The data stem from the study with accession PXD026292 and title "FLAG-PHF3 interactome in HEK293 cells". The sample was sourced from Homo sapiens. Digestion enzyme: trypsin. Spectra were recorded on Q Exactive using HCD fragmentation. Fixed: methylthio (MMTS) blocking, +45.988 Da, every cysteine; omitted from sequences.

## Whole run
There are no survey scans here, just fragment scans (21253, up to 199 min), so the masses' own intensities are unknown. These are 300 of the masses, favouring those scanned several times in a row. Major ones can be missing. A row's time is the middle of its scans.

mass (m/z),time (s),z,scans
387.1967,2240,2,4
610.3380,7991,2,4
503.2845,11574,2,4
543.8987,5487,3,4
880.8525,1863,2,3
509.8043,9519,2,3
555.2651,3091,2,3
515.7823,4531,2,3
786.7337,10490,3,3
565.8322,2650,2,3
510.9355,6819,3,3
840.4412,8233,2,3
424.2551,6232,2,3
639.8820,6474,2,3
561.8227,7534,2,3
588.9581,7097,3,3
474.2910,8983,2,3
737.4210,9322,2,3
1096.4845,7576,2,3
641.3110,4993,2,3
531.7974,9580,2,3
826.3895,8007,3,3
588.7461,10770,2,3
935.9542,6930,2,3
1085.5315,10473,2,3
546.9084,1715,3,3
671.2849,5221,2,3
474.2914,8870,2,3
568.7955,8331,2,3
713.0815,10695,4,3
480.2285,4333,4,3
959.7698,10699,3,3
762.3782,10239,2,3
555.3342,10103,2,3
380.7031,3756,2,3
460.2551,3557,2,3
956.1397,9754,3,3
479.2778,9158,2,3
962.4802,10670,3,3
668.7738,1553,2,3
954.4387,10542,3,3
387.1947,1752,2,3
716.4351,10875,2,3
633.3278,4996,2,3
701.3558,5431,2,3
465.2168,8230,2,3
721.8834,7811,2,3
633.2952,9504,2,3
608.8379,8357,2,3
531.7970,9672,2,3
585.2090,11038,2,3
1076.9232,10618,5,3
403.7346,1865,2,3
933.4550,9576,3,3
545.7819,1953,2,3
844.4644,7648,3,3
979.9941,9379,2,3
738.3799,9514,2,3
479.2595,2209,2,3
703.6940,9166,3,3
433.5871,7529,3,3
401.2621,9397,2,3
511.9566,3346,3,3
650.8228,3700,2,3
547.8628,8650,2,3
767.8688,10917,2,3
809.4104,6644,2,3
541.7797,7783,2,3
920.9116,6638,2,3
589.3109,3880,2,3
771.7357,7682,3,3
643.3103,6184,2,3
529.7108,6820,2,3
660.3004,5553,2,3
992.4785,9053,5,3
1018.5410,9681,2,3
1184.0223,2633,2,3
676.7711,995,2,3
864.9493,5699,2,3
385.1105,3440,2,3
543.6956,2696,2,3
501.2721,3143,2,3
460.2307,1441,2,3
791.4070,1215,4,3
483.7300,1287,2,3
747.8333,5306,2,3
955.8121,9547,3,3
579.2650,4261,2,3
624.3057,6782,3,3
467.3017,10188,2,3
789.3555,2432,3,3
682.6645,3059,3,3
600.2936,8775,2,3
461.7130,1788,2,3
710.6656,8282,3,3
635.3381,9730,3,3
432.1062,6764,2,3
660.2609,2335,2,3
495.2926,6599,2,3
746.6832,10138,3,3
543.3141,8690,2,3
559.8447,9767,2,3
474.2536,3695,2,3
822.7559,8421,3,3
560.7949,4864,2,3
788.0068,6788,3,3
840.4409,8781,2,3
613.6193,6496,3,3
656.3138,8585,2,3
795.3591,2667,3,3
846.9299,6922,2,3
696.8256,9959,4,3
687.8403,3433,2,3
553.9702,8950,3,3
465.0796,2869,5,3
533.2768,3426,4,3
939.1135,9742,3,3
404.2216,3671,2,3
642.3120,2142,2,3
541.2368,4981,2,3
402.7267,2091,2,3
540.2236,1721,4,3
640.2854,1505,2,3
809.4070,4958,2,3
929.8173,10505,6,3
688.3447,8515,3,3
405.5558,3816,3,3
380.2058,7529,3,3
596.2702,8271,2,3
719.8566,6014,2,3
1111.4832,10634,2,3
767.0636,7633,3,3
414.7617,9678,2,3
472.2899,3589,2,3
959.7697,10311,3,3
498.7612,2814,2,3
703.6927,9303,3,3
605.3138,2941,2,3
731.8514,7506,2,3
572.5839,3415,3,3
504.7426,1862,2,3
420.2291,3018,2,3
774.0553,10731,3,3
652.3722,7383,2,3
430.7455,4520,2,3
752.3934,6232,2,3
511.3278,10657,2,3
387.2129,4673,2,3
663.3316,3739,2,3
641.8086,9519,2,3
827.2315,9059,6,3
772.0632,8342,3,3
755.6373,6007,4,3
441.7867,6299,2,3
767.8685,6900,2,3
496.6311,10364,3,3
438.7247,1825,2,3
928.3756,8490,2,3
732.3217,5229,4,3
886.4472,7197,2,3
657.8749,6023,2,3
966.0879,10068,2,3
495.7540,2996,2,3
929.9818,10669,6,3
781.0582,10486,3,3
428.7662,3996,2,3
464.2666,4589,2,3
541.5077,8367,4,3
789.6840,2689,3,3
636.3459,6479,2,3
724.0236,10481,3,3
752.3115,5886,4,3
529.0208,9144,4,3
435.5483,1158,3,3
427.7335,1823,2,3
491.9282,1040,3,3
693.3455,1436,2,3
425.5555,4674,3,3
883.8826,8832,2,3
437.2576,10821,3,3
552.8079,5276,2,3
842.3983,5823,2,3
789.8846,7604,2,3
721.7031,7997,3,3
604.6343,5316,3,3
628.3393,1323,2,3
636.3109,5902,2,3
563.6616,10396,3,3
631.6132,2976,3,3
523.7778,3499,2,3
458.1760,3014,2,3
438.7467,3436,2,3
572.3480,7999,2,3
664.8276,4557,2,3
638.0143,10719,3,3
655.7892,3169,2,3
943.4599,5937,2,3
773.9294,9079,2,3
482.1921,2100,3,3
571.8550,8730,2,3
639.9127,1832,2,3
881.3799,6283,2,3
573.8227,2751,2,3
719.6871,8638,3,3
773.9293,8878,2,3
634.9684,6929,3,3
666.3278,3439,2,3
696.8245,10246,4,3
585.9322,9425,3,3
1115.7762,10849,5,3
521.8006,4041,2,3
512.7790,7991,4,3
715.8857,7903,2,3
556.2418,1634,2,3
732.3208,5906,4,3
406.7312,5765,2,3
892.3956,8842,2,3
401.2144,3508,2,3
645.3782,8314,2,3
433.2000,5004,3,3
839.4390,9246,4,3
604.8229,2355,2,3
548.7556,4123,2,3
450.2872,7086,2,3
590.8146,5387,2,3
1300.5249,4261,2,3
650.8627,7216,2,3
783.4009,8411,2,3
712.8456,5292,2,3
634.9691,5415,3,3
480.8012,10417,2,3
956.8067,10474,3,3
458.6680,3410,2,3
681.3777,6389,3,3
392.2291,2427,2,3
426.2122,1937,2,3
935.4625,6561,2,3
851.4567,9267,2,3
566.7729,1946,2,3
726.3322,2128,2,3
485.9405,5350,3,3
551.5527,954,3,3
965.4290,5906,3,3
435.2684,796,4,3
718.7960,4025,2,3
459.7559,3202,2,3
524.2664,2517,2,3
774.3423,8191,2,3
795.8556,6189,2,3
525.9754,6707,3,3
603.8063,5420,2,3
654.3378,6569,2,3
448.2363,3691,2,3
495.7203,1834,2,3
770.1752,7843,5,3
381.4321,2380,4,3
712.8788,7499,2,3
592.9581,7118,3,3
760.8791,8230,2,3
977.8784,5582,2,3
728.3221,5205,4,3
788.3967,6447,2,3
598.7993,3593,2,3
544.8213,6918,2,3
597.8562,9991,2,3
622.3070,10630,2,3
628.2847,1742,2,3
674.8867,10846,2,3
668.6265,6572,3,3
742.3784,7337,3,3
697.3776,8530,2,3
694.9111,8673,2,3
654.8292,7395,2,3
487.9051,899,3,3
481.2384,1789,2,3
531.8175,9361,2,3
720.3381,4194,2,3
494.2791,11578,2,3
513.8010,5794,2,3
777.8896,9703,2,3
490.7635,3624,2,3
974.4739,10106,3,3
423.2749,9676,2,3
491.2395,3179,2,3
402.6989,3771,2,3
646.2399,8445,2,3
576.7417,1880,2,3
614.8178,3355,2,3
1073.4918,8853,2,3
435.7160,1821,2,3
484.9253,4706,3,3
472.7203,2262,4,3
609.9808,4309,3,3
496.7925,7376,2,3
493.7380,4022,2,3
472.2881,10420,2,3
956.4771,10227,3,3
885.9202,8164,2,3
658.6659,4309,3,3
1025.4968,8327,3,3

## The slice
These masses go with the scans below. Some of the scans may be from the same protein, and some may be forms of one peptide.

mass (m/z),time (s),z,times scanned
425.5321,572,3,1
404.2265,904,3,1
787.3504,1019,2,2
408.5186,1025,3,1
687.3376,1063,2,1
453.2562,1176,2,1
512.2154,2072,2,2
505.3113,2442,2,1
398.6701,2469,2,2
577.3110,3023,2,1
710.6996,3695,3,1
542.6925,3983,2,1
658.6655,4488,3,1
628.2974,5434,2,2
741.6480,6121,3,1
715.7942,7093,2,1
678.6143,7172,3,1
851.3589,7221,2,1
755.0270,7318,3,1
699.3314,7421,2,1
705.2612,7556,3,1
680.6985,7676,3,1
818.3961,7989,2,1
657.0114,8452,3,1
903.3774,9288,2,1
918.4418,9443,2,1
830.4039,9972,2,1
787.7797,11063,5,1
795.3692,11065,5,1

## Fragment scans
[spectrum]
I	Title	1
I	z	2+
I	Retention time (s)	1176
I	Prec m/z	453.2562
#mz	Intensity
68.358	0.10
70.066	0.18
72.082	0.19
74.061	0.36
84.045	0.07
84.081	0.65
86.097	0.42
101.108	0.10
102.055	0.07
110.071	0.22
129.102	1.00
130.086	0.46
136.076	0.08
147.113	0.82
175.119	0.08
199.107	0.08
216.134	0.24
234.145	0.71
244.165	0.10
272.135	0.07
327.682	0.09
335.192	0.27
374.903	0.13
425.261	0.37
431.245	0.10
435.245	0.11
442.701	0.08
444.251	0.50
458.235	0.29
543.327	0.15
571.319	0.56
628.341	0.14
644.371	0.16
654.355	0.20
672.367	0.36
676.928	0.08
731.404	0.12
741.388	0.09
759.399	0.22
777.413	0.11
Fragment assignments: [(147.11, "y1"), (234.15, "y2"), (335.19, "y3"), (272.14, "b2"), (458.24, "b4"), (571.32, "b5"), (672.37, "b6"), (759.40, "b7"), (129.10, "y1-18"), (130.09, "y1-17"), (216.13, "y2-18"), (431.25, "y4-17"), (654.36, "b6-18"), (327.68, "b6-18^2"), (741.39, "b7-18"), (543.33, "a5"), (644.37, "a6"), (731.40, "a7"), (444.25, "p-18^2"), (72.08, "immonium V"), (74.06, "immonium T"), (84.08, "immonium K-17"), (86.10, "immonium L/I"), (101.11, "immonium K")]
ID: RDSVLTSK
Assignment confidence: 0.99
Protein: DnaJ homolog subfamily C member 8 (DNAJC8, O75937)

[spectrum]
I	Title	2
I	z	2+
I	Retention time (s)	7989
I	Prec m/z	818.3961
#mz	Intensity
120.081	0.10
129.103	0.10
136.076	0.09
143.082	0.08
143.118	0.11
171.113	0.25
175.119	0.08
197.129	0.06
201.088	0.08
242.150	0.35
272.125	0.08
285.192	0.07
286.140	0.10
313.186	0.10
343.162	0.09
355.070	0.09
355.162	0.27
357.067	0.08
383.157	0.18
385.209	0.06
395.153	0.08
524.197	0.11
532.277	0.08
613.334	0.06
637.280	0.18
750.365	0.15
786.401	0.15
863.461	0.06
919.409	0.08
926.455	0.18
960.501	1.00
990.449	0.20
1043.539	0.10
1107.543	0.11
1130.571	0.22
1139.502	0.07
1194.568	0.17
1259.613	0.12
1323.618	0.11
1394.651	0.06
Fragment assignments: [(175.12, "y1"), (395.15, "y3"), (524.20, "y4"), (637.28, "y5"), (750.37, "y6"), (960.50, "y8"), (1107.54, "y9"), (1194.57, "y10"), (1323.62, "y11"), (1394.65, "y12"), (171.11, "b2"), (242.15, "b3"), (313.19, "b4"), (1043.54, "y9-64"), (1130.57, "y10-64"), (1259.61, "y11-64"), (143.12, "a2"), (285.19, "a4"), (786.40, "p-64^2"), (143.08, "internal-AA"), (201.09, "internal-AE"), (272.13, "internal-AAE"), (343.16, "internal-AAAE")]
ID: VAAAESM[+15.9949]PLLLECAR
Assignment confidence: 0.99
Protein: Importin-5 (IPO5, O00410)

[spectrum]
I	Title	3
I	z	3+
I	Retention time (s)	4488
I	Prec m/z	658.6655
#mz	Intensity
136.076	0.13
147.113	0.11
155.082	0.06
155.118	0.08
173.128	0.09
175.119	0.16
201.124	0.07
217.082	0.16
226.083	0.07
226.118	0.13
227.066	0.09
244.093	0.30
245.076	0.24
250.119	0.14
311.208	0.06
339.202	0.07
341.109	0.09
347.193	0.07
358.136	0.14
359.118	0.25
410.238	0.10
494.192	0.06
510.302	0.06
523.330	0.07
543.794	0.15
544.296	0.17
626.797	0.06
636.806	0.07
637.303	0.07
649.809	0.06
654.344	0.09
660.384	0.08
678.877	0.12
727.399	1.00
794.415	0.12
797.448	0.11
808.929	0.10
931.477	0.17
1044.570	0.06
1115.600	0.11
Fragment assignments: [(147.11, "y1"), (347.19, "y3"), (794.42, "y7"), (931.48, "y8"), (1115.60, "y10"), (678.88, "y13^2"), (727.40, "y14^2"), (808.93, "y15^2"), (244.09, "b2"), (358.14, "b3"), (226.08, "b2-18"), (227.07, "b2-17"), (341.11, "b3-17"), (155.08, "internal-PG"), (226.12, "internal-PGA"), (339.20, "internal-PGAI"), (410.24, "internal-PGAIA"), (136.08, "immonium Y")]
ID: DQNYPGAIAIHHPNVAEK
Assignment confidence: 0.99
Protein: Protease 1 (P15636, Achromobacter lyticus), a common contaminant

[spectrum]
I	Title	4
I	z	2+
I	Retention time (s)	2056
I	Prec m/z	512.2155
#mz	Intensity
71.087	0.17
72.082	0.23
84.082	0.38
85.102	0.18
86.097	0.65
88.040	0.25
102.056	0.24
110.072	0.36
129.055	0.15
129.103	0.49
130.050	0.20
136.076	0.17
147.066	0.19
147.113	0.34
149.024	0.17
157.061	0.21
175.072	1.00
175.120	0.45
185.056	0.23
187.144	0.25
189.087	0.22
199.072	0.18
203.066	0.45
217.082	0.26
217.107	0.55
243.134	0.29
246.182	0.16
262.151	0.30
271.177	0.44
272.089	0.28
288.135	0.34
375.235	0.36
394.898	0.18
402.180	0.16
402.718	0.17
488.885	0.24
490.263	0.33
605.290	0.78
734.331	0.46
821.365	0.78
Fragment assignments: [(175.12, "y1"), (262.15, "y2"), (375.24, "y3"), (490.26, "y4"), (605.29, "y5"), (734.33, "y6"), (821.37, "y7"), (203.07, "b2"), (402.18, "y7-18^2"), (185.06, "b2-18"), (272.09, "b3-18"), (88.04, "a1"), (175.07, "a2"), (189.09, "internal-SE-28"), (199.07, "internal-SE-18"), (217.08, "internal-SE"), (86.10, "immonium L/I"), (102.06, "immonium E")]
ID: DSSEDDISR
Assignment confidence: 0.99
Protein: ORC ubiquitin ligase 1 (OBI1, Q5W0B1)

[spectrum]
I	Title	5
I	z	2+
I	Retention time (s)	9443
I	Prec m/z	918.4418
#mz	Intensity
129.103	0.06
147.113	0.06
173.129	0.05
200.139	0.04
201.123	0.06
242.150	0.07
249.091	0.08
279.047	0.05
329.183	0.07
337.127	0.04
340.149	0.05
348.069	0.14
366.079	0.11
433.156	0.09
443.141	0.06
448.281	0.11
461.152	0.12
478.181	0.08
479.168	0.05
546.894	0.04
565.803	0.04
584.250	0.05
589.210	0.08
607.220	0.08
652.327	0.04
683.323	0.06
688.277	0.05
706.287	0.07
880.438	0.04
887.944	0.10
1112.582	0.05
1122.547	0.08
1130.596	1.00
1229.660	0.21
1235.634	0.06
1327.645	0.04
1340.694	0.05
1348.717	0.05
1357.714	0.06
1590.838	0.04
Fragment assignments: [(147.11, "y1"), (448.28, "y4"), (1130.60, "y10"), (565.80, "y10^2"), (1229.66, "y11"), (1357.71, "y12"), (279.05, "b2"), (366.08, "b3"), (479.17, "b4"), (607.22, "b5"), (706.29, "b6"), (129.10, "y1-18"), (1112.58, "y10-18"), (1340.69, "y12-17"), (348.07, "b3-18"), (461.15, "b4-18"), (589.21, "b5-18"), (688.28, "b6-18"), (173.13, "internal-SL-28"), (201.12, "internal-SL"), (242.15, "internal-LQ"), (329.18, "internal-SLQ"), (478.18, "internal-CSLQ"), (683.32, "internal-PEDELV")]
ID: ECSLQVPEDELVSTLK
Assignment confidence: 0.90
Protein: Ubiquitin-like protein 4A (UBL4A, P11441)

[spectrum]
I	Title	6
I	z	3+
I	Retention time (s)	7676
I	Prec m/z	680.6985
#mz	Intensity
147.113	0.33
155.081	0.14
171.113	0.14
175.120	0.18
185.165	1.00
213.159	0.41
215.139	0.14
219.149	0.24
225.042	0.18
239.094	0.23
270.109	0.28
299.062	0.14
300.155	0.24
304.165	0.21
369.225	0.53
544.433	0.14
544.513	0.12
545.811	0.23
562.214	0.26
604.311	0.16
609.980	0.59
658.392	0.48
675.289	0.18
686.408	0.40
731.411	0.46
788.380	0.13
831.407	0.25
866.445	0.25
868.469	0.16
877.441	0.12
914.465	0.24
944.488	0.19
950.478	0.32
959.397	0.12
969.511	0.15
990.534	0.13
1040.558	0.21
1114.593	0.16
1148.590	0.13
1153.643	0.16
Fragment assignments: [(147.11, "y1"), (731.41, "y6"), (868.47, "y7"), (969.51, "y8"), (1040.56, "y9"), (1153.64, "y10"), (914.47, "y16^2"), (609.98, "y16^3"), (213.16, "b2"), (185.17, "a2"), (270.11, "internal-PGD"), (562.21, "internal-PGDYE")]
ID: VLPGDYEILATHPTW[+15.9949]ALK
Assignment confidence: 0.35
Lower-ranked matches: anything else (0.65)
Protein: BOS complex subunit NOMO1 (NOMO1, Q15155) (or a close relative), if the peptide is right

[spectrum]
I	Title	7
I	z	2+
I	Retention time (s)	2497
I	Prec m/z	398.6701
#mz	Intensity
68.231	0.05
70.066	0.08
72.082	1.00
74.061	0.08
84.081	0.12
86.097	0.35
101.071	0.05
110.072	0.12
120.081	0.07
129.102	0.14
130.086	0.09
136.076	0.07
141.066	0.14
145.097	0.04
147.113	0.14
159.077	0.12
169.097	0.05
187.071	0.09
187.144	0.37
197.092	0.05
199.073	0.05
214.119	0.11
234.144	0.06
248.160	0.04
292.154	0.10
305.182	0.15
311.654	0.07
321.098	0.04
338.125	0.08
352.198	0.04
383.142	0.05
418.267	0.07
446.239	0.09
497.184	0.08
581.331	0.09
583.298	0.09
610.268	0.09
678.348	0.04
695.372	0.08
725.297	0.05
Fragment assignments: [(147.11, "y1"), (234.14, "y2"), (383.14, "y3"), (497.18, "y4"), (610.27, "y5"), (725.30, "y6"), (187.07, "b2"), (129.10, "y1-18"), (130.09, "y1-17"), (159.08, "a2"), (84.08, "immonium K-17"), (86.10, "immonium L/I")]
ID: ADLNCSK
Assignment confidence: 0.99
Protein: ORC ubiquitin ligase 1 (OBI1, Q5W0B1)

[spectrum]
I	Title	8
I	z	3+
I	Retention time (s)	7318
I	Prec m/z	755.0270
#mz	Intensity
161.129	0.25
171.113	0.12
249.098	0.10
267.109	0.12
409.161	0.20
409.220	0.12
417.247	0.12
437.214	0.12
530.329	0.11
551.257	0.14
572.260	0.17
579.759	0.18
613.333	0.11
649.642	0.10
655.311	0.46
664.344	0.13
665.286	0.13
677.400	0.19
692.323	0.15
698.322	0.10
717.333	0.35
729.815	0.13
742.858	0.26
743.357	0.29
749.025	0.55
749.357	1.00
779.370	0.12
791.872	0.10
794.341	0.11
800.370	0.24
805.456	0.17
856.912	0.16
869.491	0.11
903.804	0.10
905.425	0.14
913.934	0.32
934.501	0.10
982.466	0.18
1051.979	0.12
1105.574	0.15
Fragment assignments: no assignments
ID: no confident match

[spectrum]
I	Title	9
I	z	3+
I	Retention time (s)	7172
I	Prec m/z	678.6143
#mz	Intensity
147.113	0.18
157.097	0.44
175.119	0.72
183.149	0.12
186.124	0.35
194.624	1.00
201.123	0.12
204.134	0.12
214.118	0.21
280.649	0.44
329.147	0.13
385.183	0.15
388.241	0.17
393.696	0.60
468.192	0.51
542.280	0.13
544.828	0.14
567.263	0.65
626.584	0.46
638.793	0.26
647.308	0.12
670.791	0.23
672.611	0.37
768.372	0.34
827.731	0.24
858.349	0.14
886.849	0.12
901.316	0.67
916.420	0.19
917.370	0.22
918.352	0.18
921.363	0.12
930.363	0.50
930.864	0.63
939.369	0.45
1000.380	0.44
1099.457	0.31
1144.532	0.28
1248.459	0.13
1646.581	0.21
Fragment assignments: [(175.12, "y1"), (388.24, "y3"), (194.62, "y3^2"), (280.65, "y5^2"), (393.70, "y7^2"), (468.19, "y8^2"), (567.26, "y10^2"), (939.37, "y17^2"), (626.58, "y17^3"), (157.10, "b2"), (901.32, "b9"), (1000.38, "b10"), (1099.46, "b11"), (1248.46, "b12"), (1646.58, "b16"), (930.36, "b18^2"), (542.28, "y5-18"), (768.37, "y7-18"), (385.18, "y7-17^2"), (917.37, "y8-18"), (918.35, "y8-17"), (858.35, "y15-18^2"), (886.85, "y16-18^2"), (930.86, "y17-17^2"), (921.36, "b18-18^2"), (672.61, "p-18^3")]
ID: GVSGSCNIDVVCPEGDGRR and a sodium ion in place of a proton (+21.982 Da), position not fixed by the fragments
Assignment confidence: 0.40
Lower-ranked matches: anything else (0.60)
Protein: Protease 1 (P15636, Achromobacter lyticus), a common contaminant, if the peptide is right

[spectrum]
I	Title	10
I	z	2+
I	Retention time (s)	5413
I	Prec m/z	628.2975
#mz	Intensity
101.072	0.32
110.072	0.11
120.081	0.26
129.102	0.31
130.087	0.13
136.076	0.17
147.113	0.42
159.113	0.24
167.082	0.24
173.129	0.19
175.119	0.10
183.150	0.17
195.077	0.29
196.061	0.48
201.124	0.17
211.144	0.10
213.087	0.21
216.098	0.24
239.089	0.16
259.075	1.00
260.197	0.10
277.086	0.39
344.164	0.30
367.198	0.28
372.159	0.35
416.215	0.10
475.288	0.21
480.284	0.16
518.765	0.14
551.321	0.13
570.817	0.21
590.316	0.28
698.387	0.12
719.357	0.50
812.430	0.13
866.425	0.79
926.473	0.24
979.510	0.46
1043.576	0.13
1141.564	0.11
Fragment assignments: [(147.11, "y1"), (260.20, "y2"), (475.29, "y4"), (590.32, "y5"), (719.36, "y6"), (866.43, "y7"), (979.51, "y8"), (277.09, "b2"), (129.10, "y1-18"), (130.09, "y1-17"), (213.09, "b2-64"), (259.08, "b2-18"), (372.16, "b3-18"), (216.10, "internal-TN"), (120.08, "immonium F")]
ID: EM[+15.9949]IFEDTNLK
Assignment confidence: 0.99
Protein: Tyrosine-protein phosphatase non-receptor type 1 (PTPN1, P18031)
Further peaks fit a co-eluting peptide: LSQNNFALGYK/2 at m/z 627.83, with b2 201.12, y3 367.20, y4 480.28, y5 551.32, y6 698.39, y7 812.43, y8 926.47, y10 1141.56

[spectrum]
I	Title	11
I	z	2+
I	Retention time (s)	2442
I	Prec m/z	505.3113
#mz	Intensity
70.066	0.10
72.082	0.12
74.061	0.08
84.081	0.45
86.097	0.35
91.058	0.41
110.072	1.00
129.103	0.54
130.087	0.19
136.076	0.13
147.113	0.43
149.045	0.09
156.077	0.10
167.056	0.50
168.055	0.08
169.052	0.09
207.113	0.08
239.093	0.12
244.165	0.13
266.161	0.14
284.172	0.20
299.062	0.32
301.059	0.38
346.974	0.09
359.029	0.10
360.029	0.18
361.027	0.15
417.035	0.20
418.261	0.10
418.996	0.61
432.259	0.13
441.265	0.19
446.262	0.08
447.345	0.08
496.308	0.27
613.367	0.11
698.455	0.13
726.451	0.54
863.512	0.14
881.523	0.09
Fragment assignments: [(147.11, "y1"), (284.17, "y2"), (613.37, "b5"), (726.45, "b6"), (863.51, "b7"), (432.26, "b7^2"), (129.10, "y1-18"), (130.09, "y1-17"), (266.16, "y2-18"), (74.06, "a1"), (698.46, "a6"), (496.31, "p-18^2"), (84.08, "immonium K-17"), (86.10, "immonium L/I"), (110.07, "immonium H")]
ID: TRLELLHK
Assignment confidence: 0.90
Protein: ORC ubiquitin ligase 1 (OBI1, Q5W0B1)

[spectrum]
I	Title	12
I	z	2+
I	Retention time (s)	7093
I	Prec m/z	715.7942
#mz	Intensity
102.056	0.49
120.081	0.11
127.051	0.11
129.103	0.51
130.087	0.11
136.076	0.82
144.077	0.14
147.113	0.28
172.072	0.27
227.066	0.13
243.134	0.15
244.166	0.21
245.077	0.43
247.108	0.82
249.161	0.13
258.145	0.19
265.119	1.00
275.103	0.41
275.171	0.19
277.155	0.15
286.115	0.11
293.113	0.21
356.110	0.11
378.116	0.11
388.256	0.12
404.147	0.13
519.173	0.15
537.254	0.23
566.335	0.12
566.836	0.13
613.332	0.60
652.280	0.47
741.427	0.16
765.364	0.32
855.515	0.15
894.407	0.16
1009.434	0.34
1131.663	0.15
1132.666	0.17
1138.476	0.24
Fragment assignments: [(147.11, "y1"), (275.17, "y2"), (388.26, "y3"), (537.25, "y4"), (652.28, "y5"), (765.36, "y6"), (894.41, "y7"), (1009.43, "y8"), (1138.48, "y9"), (293.11, "b2"), (129.10, "y1-18"), (130.09, "y1-17"), (258.15, "y2-17"), (275.10, "b2-18"), (404.15, "b3-18"), (519.17, "b4-18"), (102.06, "a1"), (265.12, "a2"), (227.07, "internal-ED-18"), (243.13, "internal-EI"), (245.08, "internal-ED"), (378.12, "internal-IDC"), (136.08, "immonium Y")]
ID: EYEDEIDCLQK
Assignment confidence: 0.99
Protein: ORC ubiquitin ligase 1 (OBI1, Q5W0B1)

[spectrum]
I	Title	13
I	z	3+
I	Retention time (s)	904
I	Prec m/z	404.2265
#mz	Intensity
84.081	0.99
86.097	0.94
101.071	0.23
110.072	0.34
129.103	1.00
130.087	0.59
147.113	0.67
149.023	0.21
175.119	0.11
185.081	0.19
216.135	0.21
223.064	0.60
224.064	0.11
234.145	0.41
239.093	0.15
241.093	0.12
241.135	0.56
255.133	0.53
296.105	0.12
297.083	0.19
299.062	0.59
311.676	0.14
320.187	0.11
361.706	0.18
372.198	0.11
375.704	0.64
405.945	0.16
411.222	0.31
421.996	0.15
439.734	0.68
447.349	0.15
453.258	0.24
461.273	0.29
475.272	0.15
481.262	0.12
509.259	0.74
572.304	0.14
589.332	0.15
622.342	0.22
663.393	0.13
Fragment assignments: [(147.11, "y1"), (234.15, "y2"), (461.27, "y5"), (589.33, "y6"), (372.20, "b3"), (509.26, "b4"), (255.13, "b4^2"), (622.34, "b5"), (311.68, "b5^2"), (375.70, "b6^2"), (411.22, "b7^2"), (439.73, "b8^2"), (129.10, "y1-18"), (130.09, "y1-17"), (216.14, "y2-18"), (572.30, "y6-17"), (481.26, "a4"), (84.08, "immonium K-17"), (86.10, "immonium L/I"), (101.07, "immonium Q"), (110.07, "immonium H")]
ID: RQSHLQAGVSK
Assignment confidence: 0.99
Protein: Cytoplasmic dynein 2 heavy chain 1 (DYNC2H1, Q8NCM8)

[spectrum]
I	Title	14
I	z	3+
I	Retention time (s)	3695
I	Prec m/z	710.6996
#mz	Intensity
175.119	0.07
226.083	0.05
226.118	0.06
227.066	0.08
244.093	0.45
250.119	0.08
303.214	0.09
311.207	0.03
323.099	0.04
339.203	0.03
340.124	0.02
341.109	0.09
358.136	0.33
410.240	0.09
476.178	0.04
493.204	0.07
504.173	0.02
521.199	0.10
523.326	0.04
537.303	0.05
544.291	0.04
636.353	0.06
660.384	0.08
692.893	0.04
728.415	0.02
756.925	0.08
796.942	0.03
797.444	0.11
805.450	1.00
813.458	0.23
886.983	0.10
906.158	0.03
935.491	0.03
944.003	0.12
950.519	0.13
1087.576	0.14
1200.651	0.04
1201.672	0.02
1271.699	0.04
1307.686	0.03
Compared with scan 3, this peptide measures about 156.10 Da heavier. Shared peaks include that scan's b2 and b3. Shifted by that mass, divided by the ion's charge: scan 3's y1 to 303.21 (y2 here), y7 to 950.52 (y8 here), y8 to 1087.58 (y9 here), y10 to 1271.70 (y11 here), y13^2 to 756.93 (y14^2 here).
Fragment assignments: [(175.12, "y1"), (303.21, "y2"), (813.46, "y7"), (950.52, "y8"), (1087.58, "y9"), (544.29, "y9^2"), (1200.65, "y10"), (1271.70, "y11"), (636.35, "y11^2"), (692.89, "y12^2"), (728.42, "y13^2"), (756.93, "y14^2"), (805.45, "y15^2"), (886.98, "y16^2"), (944.00, "y17^2"), (244.09, "b2"), (358.14, "b3"), (521.20, "b4"), (796.94, "y15-17^2"), (935.49, "y17-17^2"), (226.08, "b2-18"), (227.07, "b2-17"), (340.12, "b3-18"), (341.11, "b3-17"), (504.17, "b4-17"), (493.20, "a4"), (226.12, "internal-PGA"), (339.20, "internal-PGAI"), (410.24, "internal-PGAIA"), (523.33, "internal-PGAIAI")]
ID: DQNYPGAIAIHHPNVAEKR
Assignment confidence: 0.99
Protein: Protease 1 (P15636, Achromobacter lyticus), a common contaminant

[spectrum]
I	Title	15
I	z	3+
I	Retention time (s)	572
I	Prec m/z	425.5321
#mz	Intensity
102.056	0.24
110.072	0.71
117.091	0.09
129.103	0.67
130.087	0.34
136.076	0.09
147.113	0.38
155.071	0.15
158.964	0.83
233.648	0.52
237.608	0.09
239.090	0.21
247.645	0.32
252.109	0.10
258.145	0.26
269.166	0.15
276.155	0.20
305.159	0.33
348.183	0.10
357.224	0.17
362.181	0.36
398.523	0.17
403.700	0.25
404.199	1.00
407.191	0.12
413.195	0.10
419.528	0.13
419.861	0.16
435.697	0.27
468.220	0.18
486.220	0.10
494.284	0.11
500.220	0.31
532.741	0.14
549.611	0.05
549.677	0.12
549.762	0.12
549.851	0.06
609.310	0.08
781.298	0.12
Fragment assignments: [(147.11, "y1"), (276.16, "y2"), (781.30, "y6"), (357.22, "b3"), (494.28, "b4"), (247.65, "b4^2"), (609.31, "b5"), (305.16, "b5^2"), (362.18, "b6^2"), (435.70, "b7^2"), (500.22, "b8^2"), (129.10, "y1-18"), (130.09, "y1-17"), (258.15, "y2-18"), (404.20, "p-64^3"), (419.53, "p-18^3"), (102.06, "immonium E"), (110.07, "immonium H"), (419.86, "p-18^3 13C")]
ID: RLSHDNM[+15.9949]EEK
Assignment confidence: 0.99
Protein: Serine/threonine-protein phosphatase 1 regulatory subunit 10 (PPP1R10, Q96QC0)

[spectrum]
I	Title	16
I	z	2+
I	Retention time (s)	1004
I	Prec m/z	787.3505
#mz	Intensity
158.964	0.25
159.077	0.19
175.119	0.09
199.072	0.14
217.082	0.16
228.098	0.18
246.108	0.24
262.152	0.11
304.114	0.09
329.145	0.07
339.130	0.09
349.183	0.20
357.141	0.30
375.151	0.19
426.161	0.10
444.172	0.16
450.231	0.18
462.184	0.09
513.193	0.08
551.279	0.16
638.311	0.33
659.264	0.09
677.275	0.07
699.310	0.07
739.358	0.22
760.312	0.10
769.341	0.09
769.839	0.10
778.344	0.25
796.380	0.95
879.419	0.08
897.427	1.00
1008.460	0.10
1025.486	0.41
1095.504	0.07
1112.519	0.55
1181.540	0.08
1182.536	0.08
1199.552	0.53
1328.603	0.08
Fragment assignments: [(175.12, "y1"), (262.15, "y2"), (349.18, "y3"), (450.23, "y4"), (551.28, "y5"), (638.31, "y6"), (739.36, "y7"), (796.38, "y8"), (897.43, "y9"), (1025.49, "y10"), (1112.52, "y11"), (1199.55, "y12"), (1328.60, "y13"), (159.08, "b2"), (246.11, "b3"), (375.15, "b4"), (462.18, "b5"), (677.28, "b7"), (879.42, "y9-18"), (1008.46, "y10-17"), (1181.54, "y12-18"), (699.31, "y14-18^2"), (228.10, "b3-18"), (357.14, "b4-18"), (444.17, "b5-18"), (659.26, "b7-18"), (760.31, "b8-18"), (778.34, "p-18^2"), (199.07, "internal-SE-18"), (217.08, "internal-SE"), (304.11, "internal-SES"), (1182.54, "y12-18 13C")]
ID: TGSESSQTGTSTTSSR
Assignment confidence: 0.99
Protein: Eukaryotic translation initiation factor 4B (EIF4B, P23588)

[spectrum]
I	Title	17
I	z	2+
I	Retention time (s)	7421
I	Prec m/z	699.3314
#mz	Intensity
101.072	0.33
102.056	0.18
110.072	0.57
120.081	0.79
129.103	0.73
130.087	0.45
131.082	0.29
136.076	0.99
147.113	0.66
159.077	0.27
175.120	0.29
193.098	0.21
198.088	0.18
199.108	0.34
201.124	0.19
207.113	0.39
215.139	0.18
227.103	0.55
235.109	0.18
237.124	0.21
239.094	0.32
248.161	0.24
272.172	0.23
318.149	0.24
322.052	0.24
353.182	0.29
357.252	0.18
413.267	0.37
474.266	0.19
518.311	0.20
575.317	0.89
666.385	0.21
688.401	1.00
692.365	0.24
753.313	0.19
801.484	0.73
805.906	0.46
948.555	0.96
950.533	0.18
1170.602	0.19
Fragment assignments: [(175.12, "y1"), (272.17, "y2"), (474.27, "y4"), (575.32, "y5"), (688.40, "y6"), (801.48, "y7"), (948.56, "y8"), (322.05, "b3"), (120.08, "immonium F")]
ID: CGDGAFLLTTTPR
Assignment confidence: 0.99
Protein: Paraspeckle component 1 (PSPC1, Q8WXF1)

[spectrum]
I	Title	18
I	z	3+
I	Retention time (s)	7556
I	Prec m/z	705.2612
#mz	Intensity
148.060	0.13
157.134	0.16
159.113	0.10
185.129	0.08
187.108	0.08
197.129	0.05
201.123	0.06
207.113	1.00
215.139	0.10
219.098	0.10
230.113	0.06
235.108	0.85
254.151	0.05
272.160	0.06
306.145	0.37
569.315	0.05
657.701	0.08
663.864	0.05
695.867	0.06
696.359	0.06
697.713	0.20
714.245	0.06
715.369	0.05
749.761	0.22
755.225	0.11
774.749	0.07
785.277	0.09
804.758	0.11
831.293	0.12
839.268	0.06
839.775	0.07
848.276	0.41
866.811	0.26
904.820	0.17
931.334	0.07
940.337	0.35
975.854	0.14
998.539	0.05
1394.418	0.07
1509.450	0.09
Fragment assignments: [(148.06, "y1"), (219.10, "y2"), (1394.42, "y12"), (1509.45, "y13"), (235.11, "b2"), (306.15, "b3"), (207.11, "a2"), (157.13, "internal-AL-28"), (159.11, "internal-SV-28"), (185.13, "internal-AL"), (187.11, "internal-SV"), (201.12, "internal-LS"), (254.15, "internal-ALS-18"), (272.16, "internal-ALS")]
ID: YAALSVDGEDENEGEDYAE and a calcium ion in place of two protons (+37.947 Da), position not fixed by the fragments
Assignment confidence: 0.40
Lower-ranked matches: anything else (0.60)
Protein: Eukaryotic translation initiation factor 4B (EIF4B, P23588), if the peptide is right

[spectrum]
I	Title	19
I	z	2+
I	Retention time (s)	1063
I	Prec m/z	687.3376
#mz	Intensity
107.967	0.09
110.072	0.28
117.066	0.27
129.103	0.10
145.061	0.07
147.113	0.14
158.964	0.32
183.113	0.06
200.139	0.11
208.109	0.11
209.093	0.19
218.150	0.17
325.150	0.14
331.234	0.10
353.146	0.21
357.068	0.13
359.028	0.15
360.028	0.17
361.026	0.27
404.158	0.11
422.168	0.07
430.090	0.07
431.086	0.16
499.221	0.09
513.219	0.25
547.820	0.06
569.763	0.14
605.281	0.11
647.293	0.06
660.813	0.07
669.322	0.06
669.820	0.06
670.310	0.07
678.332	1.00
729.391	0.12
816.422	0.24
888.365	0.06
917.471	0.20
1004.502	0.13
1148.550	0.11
Fragment assignments: [(147.11, "y1"), (218.15, "y2"), (331.23, "y3"), (729.39, "y7"), (816.42, "y8"), (917.47, "y9"), (1004.50, "y10"), (1148.55, "y12"), (129.10, "y1-18"), (200.14, "y2-18"), (208.11, "b2-18"), (209.09, "b2-17"), (353.15, "b4-17"), (888.37, "b10-18"), (513.22, "b11-18^2"), (569.76, "b12-18^2"), (605.28, "b13-18^2"), (678.33, "p-18^2"), (117.07, "internal-GS-28"), (145.06, "internal-GS"), (110.07, "immonium H")]
ID: QPGSSTSSSSHLAK
Assignment confidence: 0.99
Protein: ORC ubiquitin ligase 1 (OBI1, Q5W0B1)

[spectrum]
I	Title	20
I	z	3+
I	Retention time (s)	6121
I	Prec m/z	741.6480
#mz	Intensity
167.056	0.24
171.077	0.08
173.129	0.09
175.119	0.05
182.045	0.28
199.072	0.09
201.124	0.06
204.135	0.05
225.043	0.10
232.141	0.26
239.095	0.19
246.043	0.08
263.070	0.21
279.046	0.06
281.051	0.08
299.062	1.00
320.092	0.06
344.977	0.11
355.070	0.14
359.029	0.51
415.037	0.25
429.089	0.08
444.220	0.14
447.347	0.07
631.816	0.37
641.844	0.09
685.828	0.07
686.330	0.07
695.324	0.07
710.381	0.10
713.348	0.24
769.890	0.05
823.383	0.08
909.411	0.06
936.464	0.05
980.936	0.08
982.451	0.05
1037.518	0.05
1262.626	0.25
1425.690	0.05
Fragment assignments: [(175.12, "y1"), (232.14, "y2"), (444.22, "y4"), (695.32, "y6"), (823.38, "y7"), (936.46, "y8"), (1037.52, "y9"), (1262.63, "y11"), (631.82, "y11^2"), (1425.69, "y12"), (713.35, "y12^2"), (769.89, "y13^2"), (980.94, "y17^2"), (263.07, "b2"), (320.09, "b3"), (199.07, "b2-64")]
ID: DM[+15.9949]GSCEIYPQTIQHNPN[+0.9840]GR
Assignment confidence: 0.98
Protein: Coatomer subunit beta' (COPB2, P35606)

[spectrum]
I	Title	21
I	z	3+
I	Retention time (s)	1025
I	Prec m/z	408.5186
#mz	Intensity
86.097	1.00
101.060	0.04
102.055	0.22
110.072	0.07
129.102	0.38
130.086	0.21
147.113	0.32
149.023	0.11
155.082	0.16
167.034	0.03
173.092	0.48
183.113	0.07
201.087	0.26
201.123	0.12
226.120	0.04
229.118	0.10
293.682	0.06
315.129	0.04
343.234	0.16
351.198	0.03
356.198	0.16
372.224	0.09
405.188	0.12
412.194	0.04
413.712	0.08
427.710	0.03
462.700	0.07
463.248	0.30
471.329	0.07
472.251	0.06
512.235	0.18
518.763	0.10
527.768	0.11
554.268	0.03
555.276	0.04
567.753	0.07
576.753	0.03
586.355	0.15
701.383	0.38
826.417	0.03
Fragment assignments: [(147.11, "y1"), (372.22, "y3"), (405.19, "y6^2"), (462.70, "y7^2"), (512.24, "y8^2"), (576.75, "y9^2"), (201.09, "b2"), (129.10, "y1-18"), (130.09, "y1-17"), (356.20, "y6-98^2"), (826.42, "y7-98"), (413.71, "y7-98^2"), (463.25, "y8-98^2"), (527.77, "y9-98^2"), (567.75, "y9-18^2"), (173.09, "a2"), (201.12, "internal-EV-28"), (226.12, "internal-PQ"), (229.12, "internal-EV"), (102.06, "immonium E")]
ID: AEVDNRS[+79.9663]PQK
Assignment confidence: 0.95
Protein: ORC ubiquitin ligase 1 (OBI1, Q5W0B1)

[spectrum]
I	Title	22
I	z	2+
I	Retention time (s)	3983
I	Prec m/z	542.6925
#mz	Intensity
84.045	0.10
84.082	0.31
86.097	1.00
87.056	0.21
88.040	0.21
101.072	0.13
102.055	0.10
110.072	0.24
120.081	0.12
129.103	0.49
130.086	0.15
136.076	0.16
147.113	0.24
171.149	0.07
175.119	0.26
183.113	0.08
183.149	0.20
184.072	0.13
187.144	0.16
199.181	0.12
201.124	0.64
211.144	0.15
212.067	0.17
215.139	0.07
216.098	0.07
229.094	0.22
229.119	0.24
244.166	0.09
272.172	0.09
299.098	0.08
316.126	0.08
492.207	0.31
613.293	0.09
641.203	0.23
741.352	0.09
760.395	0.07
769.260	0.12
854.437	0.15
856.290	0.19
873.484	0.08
Fragment assignments: [(175.12, "y1"), (492.21, "y4"), (641.20, "y5"), (769.26, "y6"), (856.29, "y7"), (229.09, "b2"), (316.13, "b3"), (212.07, "b2-17"), (299.10, "b3-17"), (87.06, "a1"), (84.05, "immonium Q-17"), (101.07, "immonium Q")]
ID: NNSQCPACR
Assignment confidence: 0.99
Protein: ORC ubiquitin ligase 1 (OBI1, Q5W0B1)

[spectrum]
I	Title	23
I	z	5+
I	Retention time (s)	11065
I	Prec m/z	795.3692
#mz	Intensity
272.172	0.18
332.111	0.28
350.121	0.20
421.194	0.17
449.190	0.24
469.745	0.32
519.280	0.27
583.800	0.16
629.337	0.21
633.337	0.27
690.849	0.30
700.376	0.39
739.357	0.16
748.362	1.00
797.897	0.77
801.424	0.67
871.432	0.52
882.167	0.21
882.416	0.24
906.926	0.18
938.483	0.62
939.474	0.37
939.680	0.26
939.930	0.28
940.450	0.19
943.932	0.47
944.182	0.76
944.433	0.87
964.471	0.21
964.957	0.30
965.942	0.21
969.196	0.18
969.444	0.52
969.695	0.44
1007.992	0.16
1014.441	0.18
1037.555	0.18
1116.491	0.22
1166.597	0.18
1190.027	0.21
Fragment assignments: [(272.17, "y2"), (629.34, "y5"), (700.38, "y6"), (801.42, "y7"), (938.48, "y8"), (469.75, "y8^2"), (1037.56, "y9"), (519.28, "y9^2"), (1166.60, "y10"), (583.80, "y10^2"), (633.34, "y11^2"), (690.85, "y12^2"), (748.36, "y13^2"), (797.90, "y14^2"), (871.43, "y15^2"), (964.47, "y16^2"), (1007.99, "y17^2"), (350.12, "b3"), (449.19, "b4"), (1116.49, "b19^2"), (1190.03, "b20^2"), (739.36, "y13-18^2"), (332.11, "b3-18"), (1014.44, "b18-18^2"), (421.19, "a4")]
ID: VTCVVVDISKDDPEVQFSWFVDDVEVHTAQTQPR plus a potassium ion in place of a proton (+37.956 Da), site not determined
Assignment confidence: 0.40
Lower-ranked matches: anything else (0.60)

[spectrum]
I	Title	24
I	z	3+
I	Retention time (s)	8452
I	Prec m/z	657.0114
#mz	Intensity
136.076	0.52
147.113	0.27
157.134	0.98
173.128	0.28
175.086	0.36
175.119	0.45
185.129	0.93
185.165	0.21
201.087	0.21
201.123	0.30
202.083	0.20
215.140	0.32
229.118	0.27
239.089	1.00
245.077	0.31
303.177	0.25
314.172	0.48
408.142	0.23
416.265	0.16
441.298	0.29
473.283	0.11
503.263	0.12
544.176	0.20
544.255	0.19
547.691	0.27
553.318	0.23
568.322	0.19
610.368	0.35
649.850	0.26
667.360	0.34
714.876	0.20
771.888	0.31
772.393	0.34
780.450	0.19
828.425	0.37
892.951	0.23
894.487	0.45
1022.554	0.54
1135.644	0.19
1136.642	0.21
Fragment assignments: [(175.12, "y1"), (303.18, "y2"), (416.27, "y3"), (553.32, "y4"), (667.36, "y5"), (780.45, "y6"), (894.49, "y7"), (1022.55, "y8"), (1135.64, "y9"), (568.32, "y9^2"), (649.85, "y10^2"), (771.89, "y12^2"), (828.43, "y13^2"), (892.95, "y14^2"), (185.13, "b2"), (314.17, "b3"), (503.26, "y8-17^2"), (157.13, "a2"), (201.09, "internal-AE"), (201.12, "internal-LD-28"), (229.12, "internal-LD"), (245.08, "internal-DE"), (408.14, "internal-DEY"), (136.08, "immonium Y"), (772.39, "y12^2 13C"), (1136.64, "y9 13C")]
ID: LAELDEYLQNLNHIQR
Assignment confidence: 0.99
Protein: Cytoplasmic dynein 2 heavy chain 1 (DYNC2H1, Q8NCM8)

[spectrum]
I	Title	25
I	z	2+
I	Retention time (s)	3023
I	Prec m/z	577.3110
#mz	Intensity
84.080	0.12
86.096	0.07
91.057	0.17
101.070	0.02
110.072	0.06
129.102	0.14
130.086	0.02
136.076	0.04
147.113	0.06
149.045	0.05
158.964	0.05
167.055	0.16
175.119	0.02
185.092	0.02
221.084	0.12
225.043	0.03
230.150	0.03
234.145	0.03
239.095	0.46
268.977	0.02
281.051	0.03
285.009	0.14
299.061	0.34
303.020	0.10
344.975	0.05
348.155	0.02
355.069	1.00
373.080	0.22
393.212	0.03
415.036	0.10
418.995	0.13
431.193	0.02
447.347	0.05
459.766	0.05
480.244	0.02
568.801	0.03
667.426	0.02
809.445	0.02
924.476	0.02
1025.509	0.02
Fragment assignments: [(147.11, "y1"), (234.15, "y2"), (809.45, "y7"), (924.48, "y8"), (1025.51, "y9"), (230.15, "b2"), (129.10, "y1-18"), (130.09, "y1-17"), (568.80, "p-17^2"), (84.08, "immonium K-17"), (86.10, "immonium L/I"), (136.08, "immonium Y")]
ID: KTDYEVLASK
Assignment confidence: 0.90
Protein: Diacylglycerol kinase epsilon (DGKE, P52429)

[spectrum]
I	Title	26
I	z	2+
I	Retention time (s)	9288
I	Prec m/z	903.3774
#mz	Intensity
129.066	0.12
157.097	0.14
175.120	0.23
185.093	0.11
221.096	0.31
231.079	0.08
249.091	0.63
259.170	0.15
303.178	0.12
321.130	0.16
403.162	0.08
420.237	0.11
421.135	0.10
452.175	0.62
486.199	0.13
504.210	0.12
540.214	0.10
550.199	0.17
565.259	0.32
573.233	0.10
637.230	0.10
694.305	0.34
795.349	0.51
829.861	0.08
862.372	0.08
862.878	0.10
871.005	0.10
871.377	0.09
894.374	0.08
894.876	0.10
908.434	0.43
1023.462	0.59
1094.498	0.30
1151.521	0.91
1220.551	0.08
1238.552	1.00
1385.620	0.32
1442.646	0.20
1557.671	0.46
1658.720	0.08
Fragment assignments: [(175.12, "y1"), (303.18, "y2"), (452.18, "y3"), (565.26, "y4"), (694.31, "y5"), (795.35, "y6"), (908.43, "y7"), (1023.46, "y8"), (1094.50, "y9"), (1151.52, "y10"), (1238.55, "y11"), (1385.62, "y12"), (1442.65, "y13"), (1557.67, "y14"), (1658.72, "y15"), (829.86, "y15^2"), (249.09, "b2"), (421.14, "b4"), (1220.55, "y11-18"), (185.09, "b2-64"), (231.08, "b2-18"), (504.21, "b5-64"), (550.20, "b5-18"), (637.23, "b6-18"), (221.10, "a2"), (871.38, "p-64^2"), (894.37, "p-18^2"), (129.07, "internal-GA"), (894.88, "p-18^2 13C")]
ID: M[+15.9949]TN[+0.9840]GFSGADLTEICQR
Assignment confidence: 0.99
Protein: Transitional endoplasmic reticulum ATPase (VCP, P55072)

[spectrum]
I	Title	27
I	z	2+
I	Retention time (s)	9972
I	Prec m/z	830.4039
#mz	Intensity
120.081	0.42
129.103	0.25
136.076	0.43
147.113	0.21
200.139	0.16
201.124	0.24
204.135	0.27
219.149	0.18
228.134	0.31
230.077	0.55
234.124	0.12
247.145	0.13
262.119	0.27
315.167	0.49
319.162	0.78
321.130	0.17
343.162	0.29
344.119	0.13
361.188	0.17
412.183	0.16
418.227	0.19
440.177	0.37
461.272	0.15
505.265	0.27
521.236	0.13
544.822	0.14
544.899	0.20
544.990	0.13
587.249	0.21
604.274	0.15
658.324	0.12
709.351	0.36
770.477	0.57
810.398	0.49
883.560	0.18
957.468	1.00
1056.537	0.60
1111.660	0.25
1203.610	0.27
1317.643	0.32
Fragment assignments: [(147.11, "y1"), (204.14, "y2"), (319.16, "y3"), (418.23, "y4"), (505.27, "y5"), (709.35, "y7"), (810.40, "y8"), (957.47, "y9"), (1056.54, "y10"), (1203.61, "y11"), (1317.64, "y12"), (230.08, "b3"), (343.16, "b4"), (604.27, "b6"), (129.10, "y1-18"), (440.18, "b5-17"), (587.25, "b6-17"), (315.17, "a4"), (200.14, "internal-IN-28"), (219.15, "internal-FV-28"), (228.13, "internal-IN"), (234.12, "internal-NF-28"), (247.15, "internal-FV"), (262.12, "internal-NF"), (361.19, "internal-NFV"), (120.08, "immonium F")]
ID: GGDINFVFTGFSVN[+0.9840]GK
Assignment confidence: 0.99
Protein: BOS complex subunit NOMO1 (NOMO1, Q15155) (or a close relative)

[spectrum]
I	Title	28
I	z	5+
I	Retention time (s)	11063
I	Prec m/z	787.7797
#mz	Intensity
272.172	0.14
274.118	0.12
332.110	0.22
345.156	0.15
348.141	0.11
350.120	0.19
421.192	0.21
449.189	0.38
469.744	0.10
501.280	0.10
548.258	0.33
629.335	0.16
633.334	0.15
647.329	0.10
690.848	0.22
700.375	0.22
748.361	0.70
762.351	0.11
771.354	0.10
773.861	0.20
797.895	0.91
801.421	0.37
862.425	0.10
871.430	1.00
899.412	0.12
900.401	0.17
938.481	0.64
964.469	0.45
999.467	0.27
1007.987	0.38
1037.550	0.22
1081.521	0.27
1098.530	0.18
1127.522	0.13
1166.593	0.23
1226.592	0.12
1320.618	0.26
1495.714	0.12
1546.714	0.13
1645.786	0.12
Fragment assignments: [(272.17, "y2"), (501.28, "y4"), (629.34, "y5"), (700.38, "y6"), (801.42, "y7"), (938.48, "y8"), (469.74, "y8^2"), (1037.55, "y9"), (1166.59, "y10"), (633.33, "y11^2"), (690.85, "y12^2"), (1495.71, "y13"), (748.36, "y13^2"), (797.90, "y14^2"), (871.43, "y15^2"), (964.47, "y16^2"), (1007.99, "y17^2"), (1081.52, "y18^2"), (350.12, "b3"), (449.19, "b4"), (548.26, "b5"), (647.33, "b6"), (762.35, "b7"), (1320.62, "b12"), (1546.71, "b14"), (773.86, "b14^2"), (1645.79, "b15"), (862.43, "y15-18^2"), (999.47, "y17-17^2"), (332.11, "b3-18"), (421.19, "a4"), (274.12, "internal-SW"), (348.14, "internal-CVV")]
ID: VTCVVVDISKDDPEVQFSWFVDDVEVHTAQTQPR
Assignment confidence: 0.99

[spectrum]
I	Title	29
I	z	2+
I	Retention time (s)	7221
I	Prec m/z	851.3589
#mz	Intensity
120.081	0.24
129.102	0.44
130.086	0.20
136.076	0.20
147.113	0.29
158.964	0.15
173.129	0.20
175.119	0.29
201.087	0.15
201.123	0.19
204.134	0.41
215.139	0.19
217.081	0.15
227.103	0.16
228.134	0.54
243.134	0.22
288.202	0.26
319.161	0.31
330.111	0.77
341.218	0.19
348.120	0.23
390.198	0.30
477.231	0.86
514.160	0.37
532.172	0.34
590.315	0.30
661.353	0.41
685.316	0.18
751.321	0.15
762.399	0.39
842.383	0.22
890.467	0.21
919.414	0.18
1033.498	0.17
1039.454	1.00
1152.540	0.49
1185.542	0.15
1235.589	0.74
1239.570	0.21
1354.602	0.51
Fragment assignments: [(147.11, "y1"), (204.13, "y2"), (319.16, "y3"), (390.20, "y4"), (477.23, "y5"), (590.32, "y6"), (661.35, "y7"), (762.40, "y8"), (890.47, "y9"), (1039.45, "y10"), (1152.54, "y11"), (1239.57, "y12"), (1354.60, "y13"), (751.32, "y14^2"), (201.09, "b2"), (348.12, "b3"), (129.10, "y1-18"), (130.09, "y1-17"), (330.11, "b3-18"), (532.17, "b5-18"), (173.13, "internal-SI-28"), (201.12, "internal-SI")]
ID: EAM[+15.9949]N[+0.9840]SICQTALSADGK
Assignment confidence: 0.99
Protein: ORC ubiquitin ligase 1 (OBI1, Q5W0B1)

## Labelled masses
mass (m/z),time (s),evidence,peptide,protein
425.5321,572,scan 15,RLSHDNM[+15.9949]EEK,PPP1R10
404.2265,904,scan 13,RQSHLQAGVSK,DYNC2H1
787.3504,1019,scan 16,TGSESSQTGTSTTSSR,EIF4B
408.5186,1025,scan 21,AEVDNRS[+79.9663]PQK,OBI1
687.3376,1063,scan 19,QPGSSTSSSSHLAK,OBI1
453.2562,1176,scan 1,RDSVLTSK,DNAJC8
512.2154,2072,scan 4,DSSEDDISR,OBI1
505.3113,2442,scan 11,TRLELLHK,OBI1
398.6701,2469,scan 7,ADLNCSK,OBI1
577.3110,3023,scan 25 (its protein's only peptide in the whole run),KTDYEVLASK,DGKE (rests on one peptide)
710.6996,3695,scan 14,DQNYPGAIAIHHPNVAEKR,"Protease 1 (P15636) of Achromobacter lyticus, a contaminant"
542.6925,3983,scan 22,NNSQCPACR,OBI1
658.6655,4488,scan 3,DQNYPGAIAIHHPNVAEK,"Protease 1 (P15636) of Achromobacter lyticus, a contaminant"
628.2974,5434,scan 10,EM[+15.9949]IFEDTNLK,PTPN1
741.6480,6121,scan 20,DM[+15.9949]GSCEIYPQTIQHNPN[+0.9840]GR,COPB2
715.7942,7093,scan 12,EYEDEIDCLQK,OBI1
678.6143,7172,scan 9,GVSGSCNIDVVCPEGDGRR with a sodium ion in place of a proton (+21.982 Da) (unlocalised) (only a guess),"Protease 1 (P15636) of Achromobacter lyticus, a contaminant, if the peptide is right"
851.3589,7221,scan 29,EAM[+15.9949]N[+0.9840]SICQTALSADGK,OBI1
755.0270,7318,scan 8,unknown,-
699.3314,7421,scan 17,CGDGAFLLTTTPR,PSPC1
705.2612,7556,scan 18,YAALSVDGEDENEGEDYAE + a calcium ion in place of two protons (+37.947 Da) (site open) (only a guess),"EIF4B, if the peptide is right"
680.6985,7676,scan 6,VLPGDYEILATHPTW[+15.9949]ALK (only a guess),"NOMO1 (or a close relative), if the peptide is right"
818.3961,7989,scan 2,VAAAESM[+15.9949]PLLLECAR,IPO5
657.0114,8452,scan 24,LAELDEYLQNLNHIQR,DYNC2H1
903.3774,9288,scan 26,M[+15.9949]TN[+0.9840]GFSGADLTEICQR,VCP
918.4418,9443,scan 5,ECSLQVPEDELVSTLK,UBL4A
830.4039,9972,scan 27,GGDINFVFTGFSVN[+0.9840]GK,NOMO1 (or a close relative)
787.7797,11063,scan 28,VTCVVVDISKDDPEVQFSWFVDDVEVHTAQTQPR,-
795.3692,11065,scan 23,"VTCVVVDISKDDPEVQFSWFVDDVEVHTAQTQPR and a potassium ion in place of a proton (+37.956 Da), position not fixed by the fragments (only a guess)",-

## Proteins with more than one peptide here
- Scans 3 and 14: 2 peptides of Protease 1 (P15636, Achromobacter lyticus), a common contaminant. These scans cover residues 343-361 of its 653 residues. Scan 9 may belong here too.
- Scans 4, 7, 11, 12, 19, 21, 22 and 29: 8 peptides of ORC ubiquitin ligase 1 (OBI1, Q5W0B1). These scans cover residues 48-56, 90-108, 204-213, 265-280, 301-314, 334-340 and 441-449 of its 726 residues.
- Scans 13 and 24: 2 peptides of Cytoplasmic dynein 2 heavy chain 1 (DYNC2H1, Q8NCM8). These scans cover residues 1332-1347 and 2893-2903 of its 4307 residues.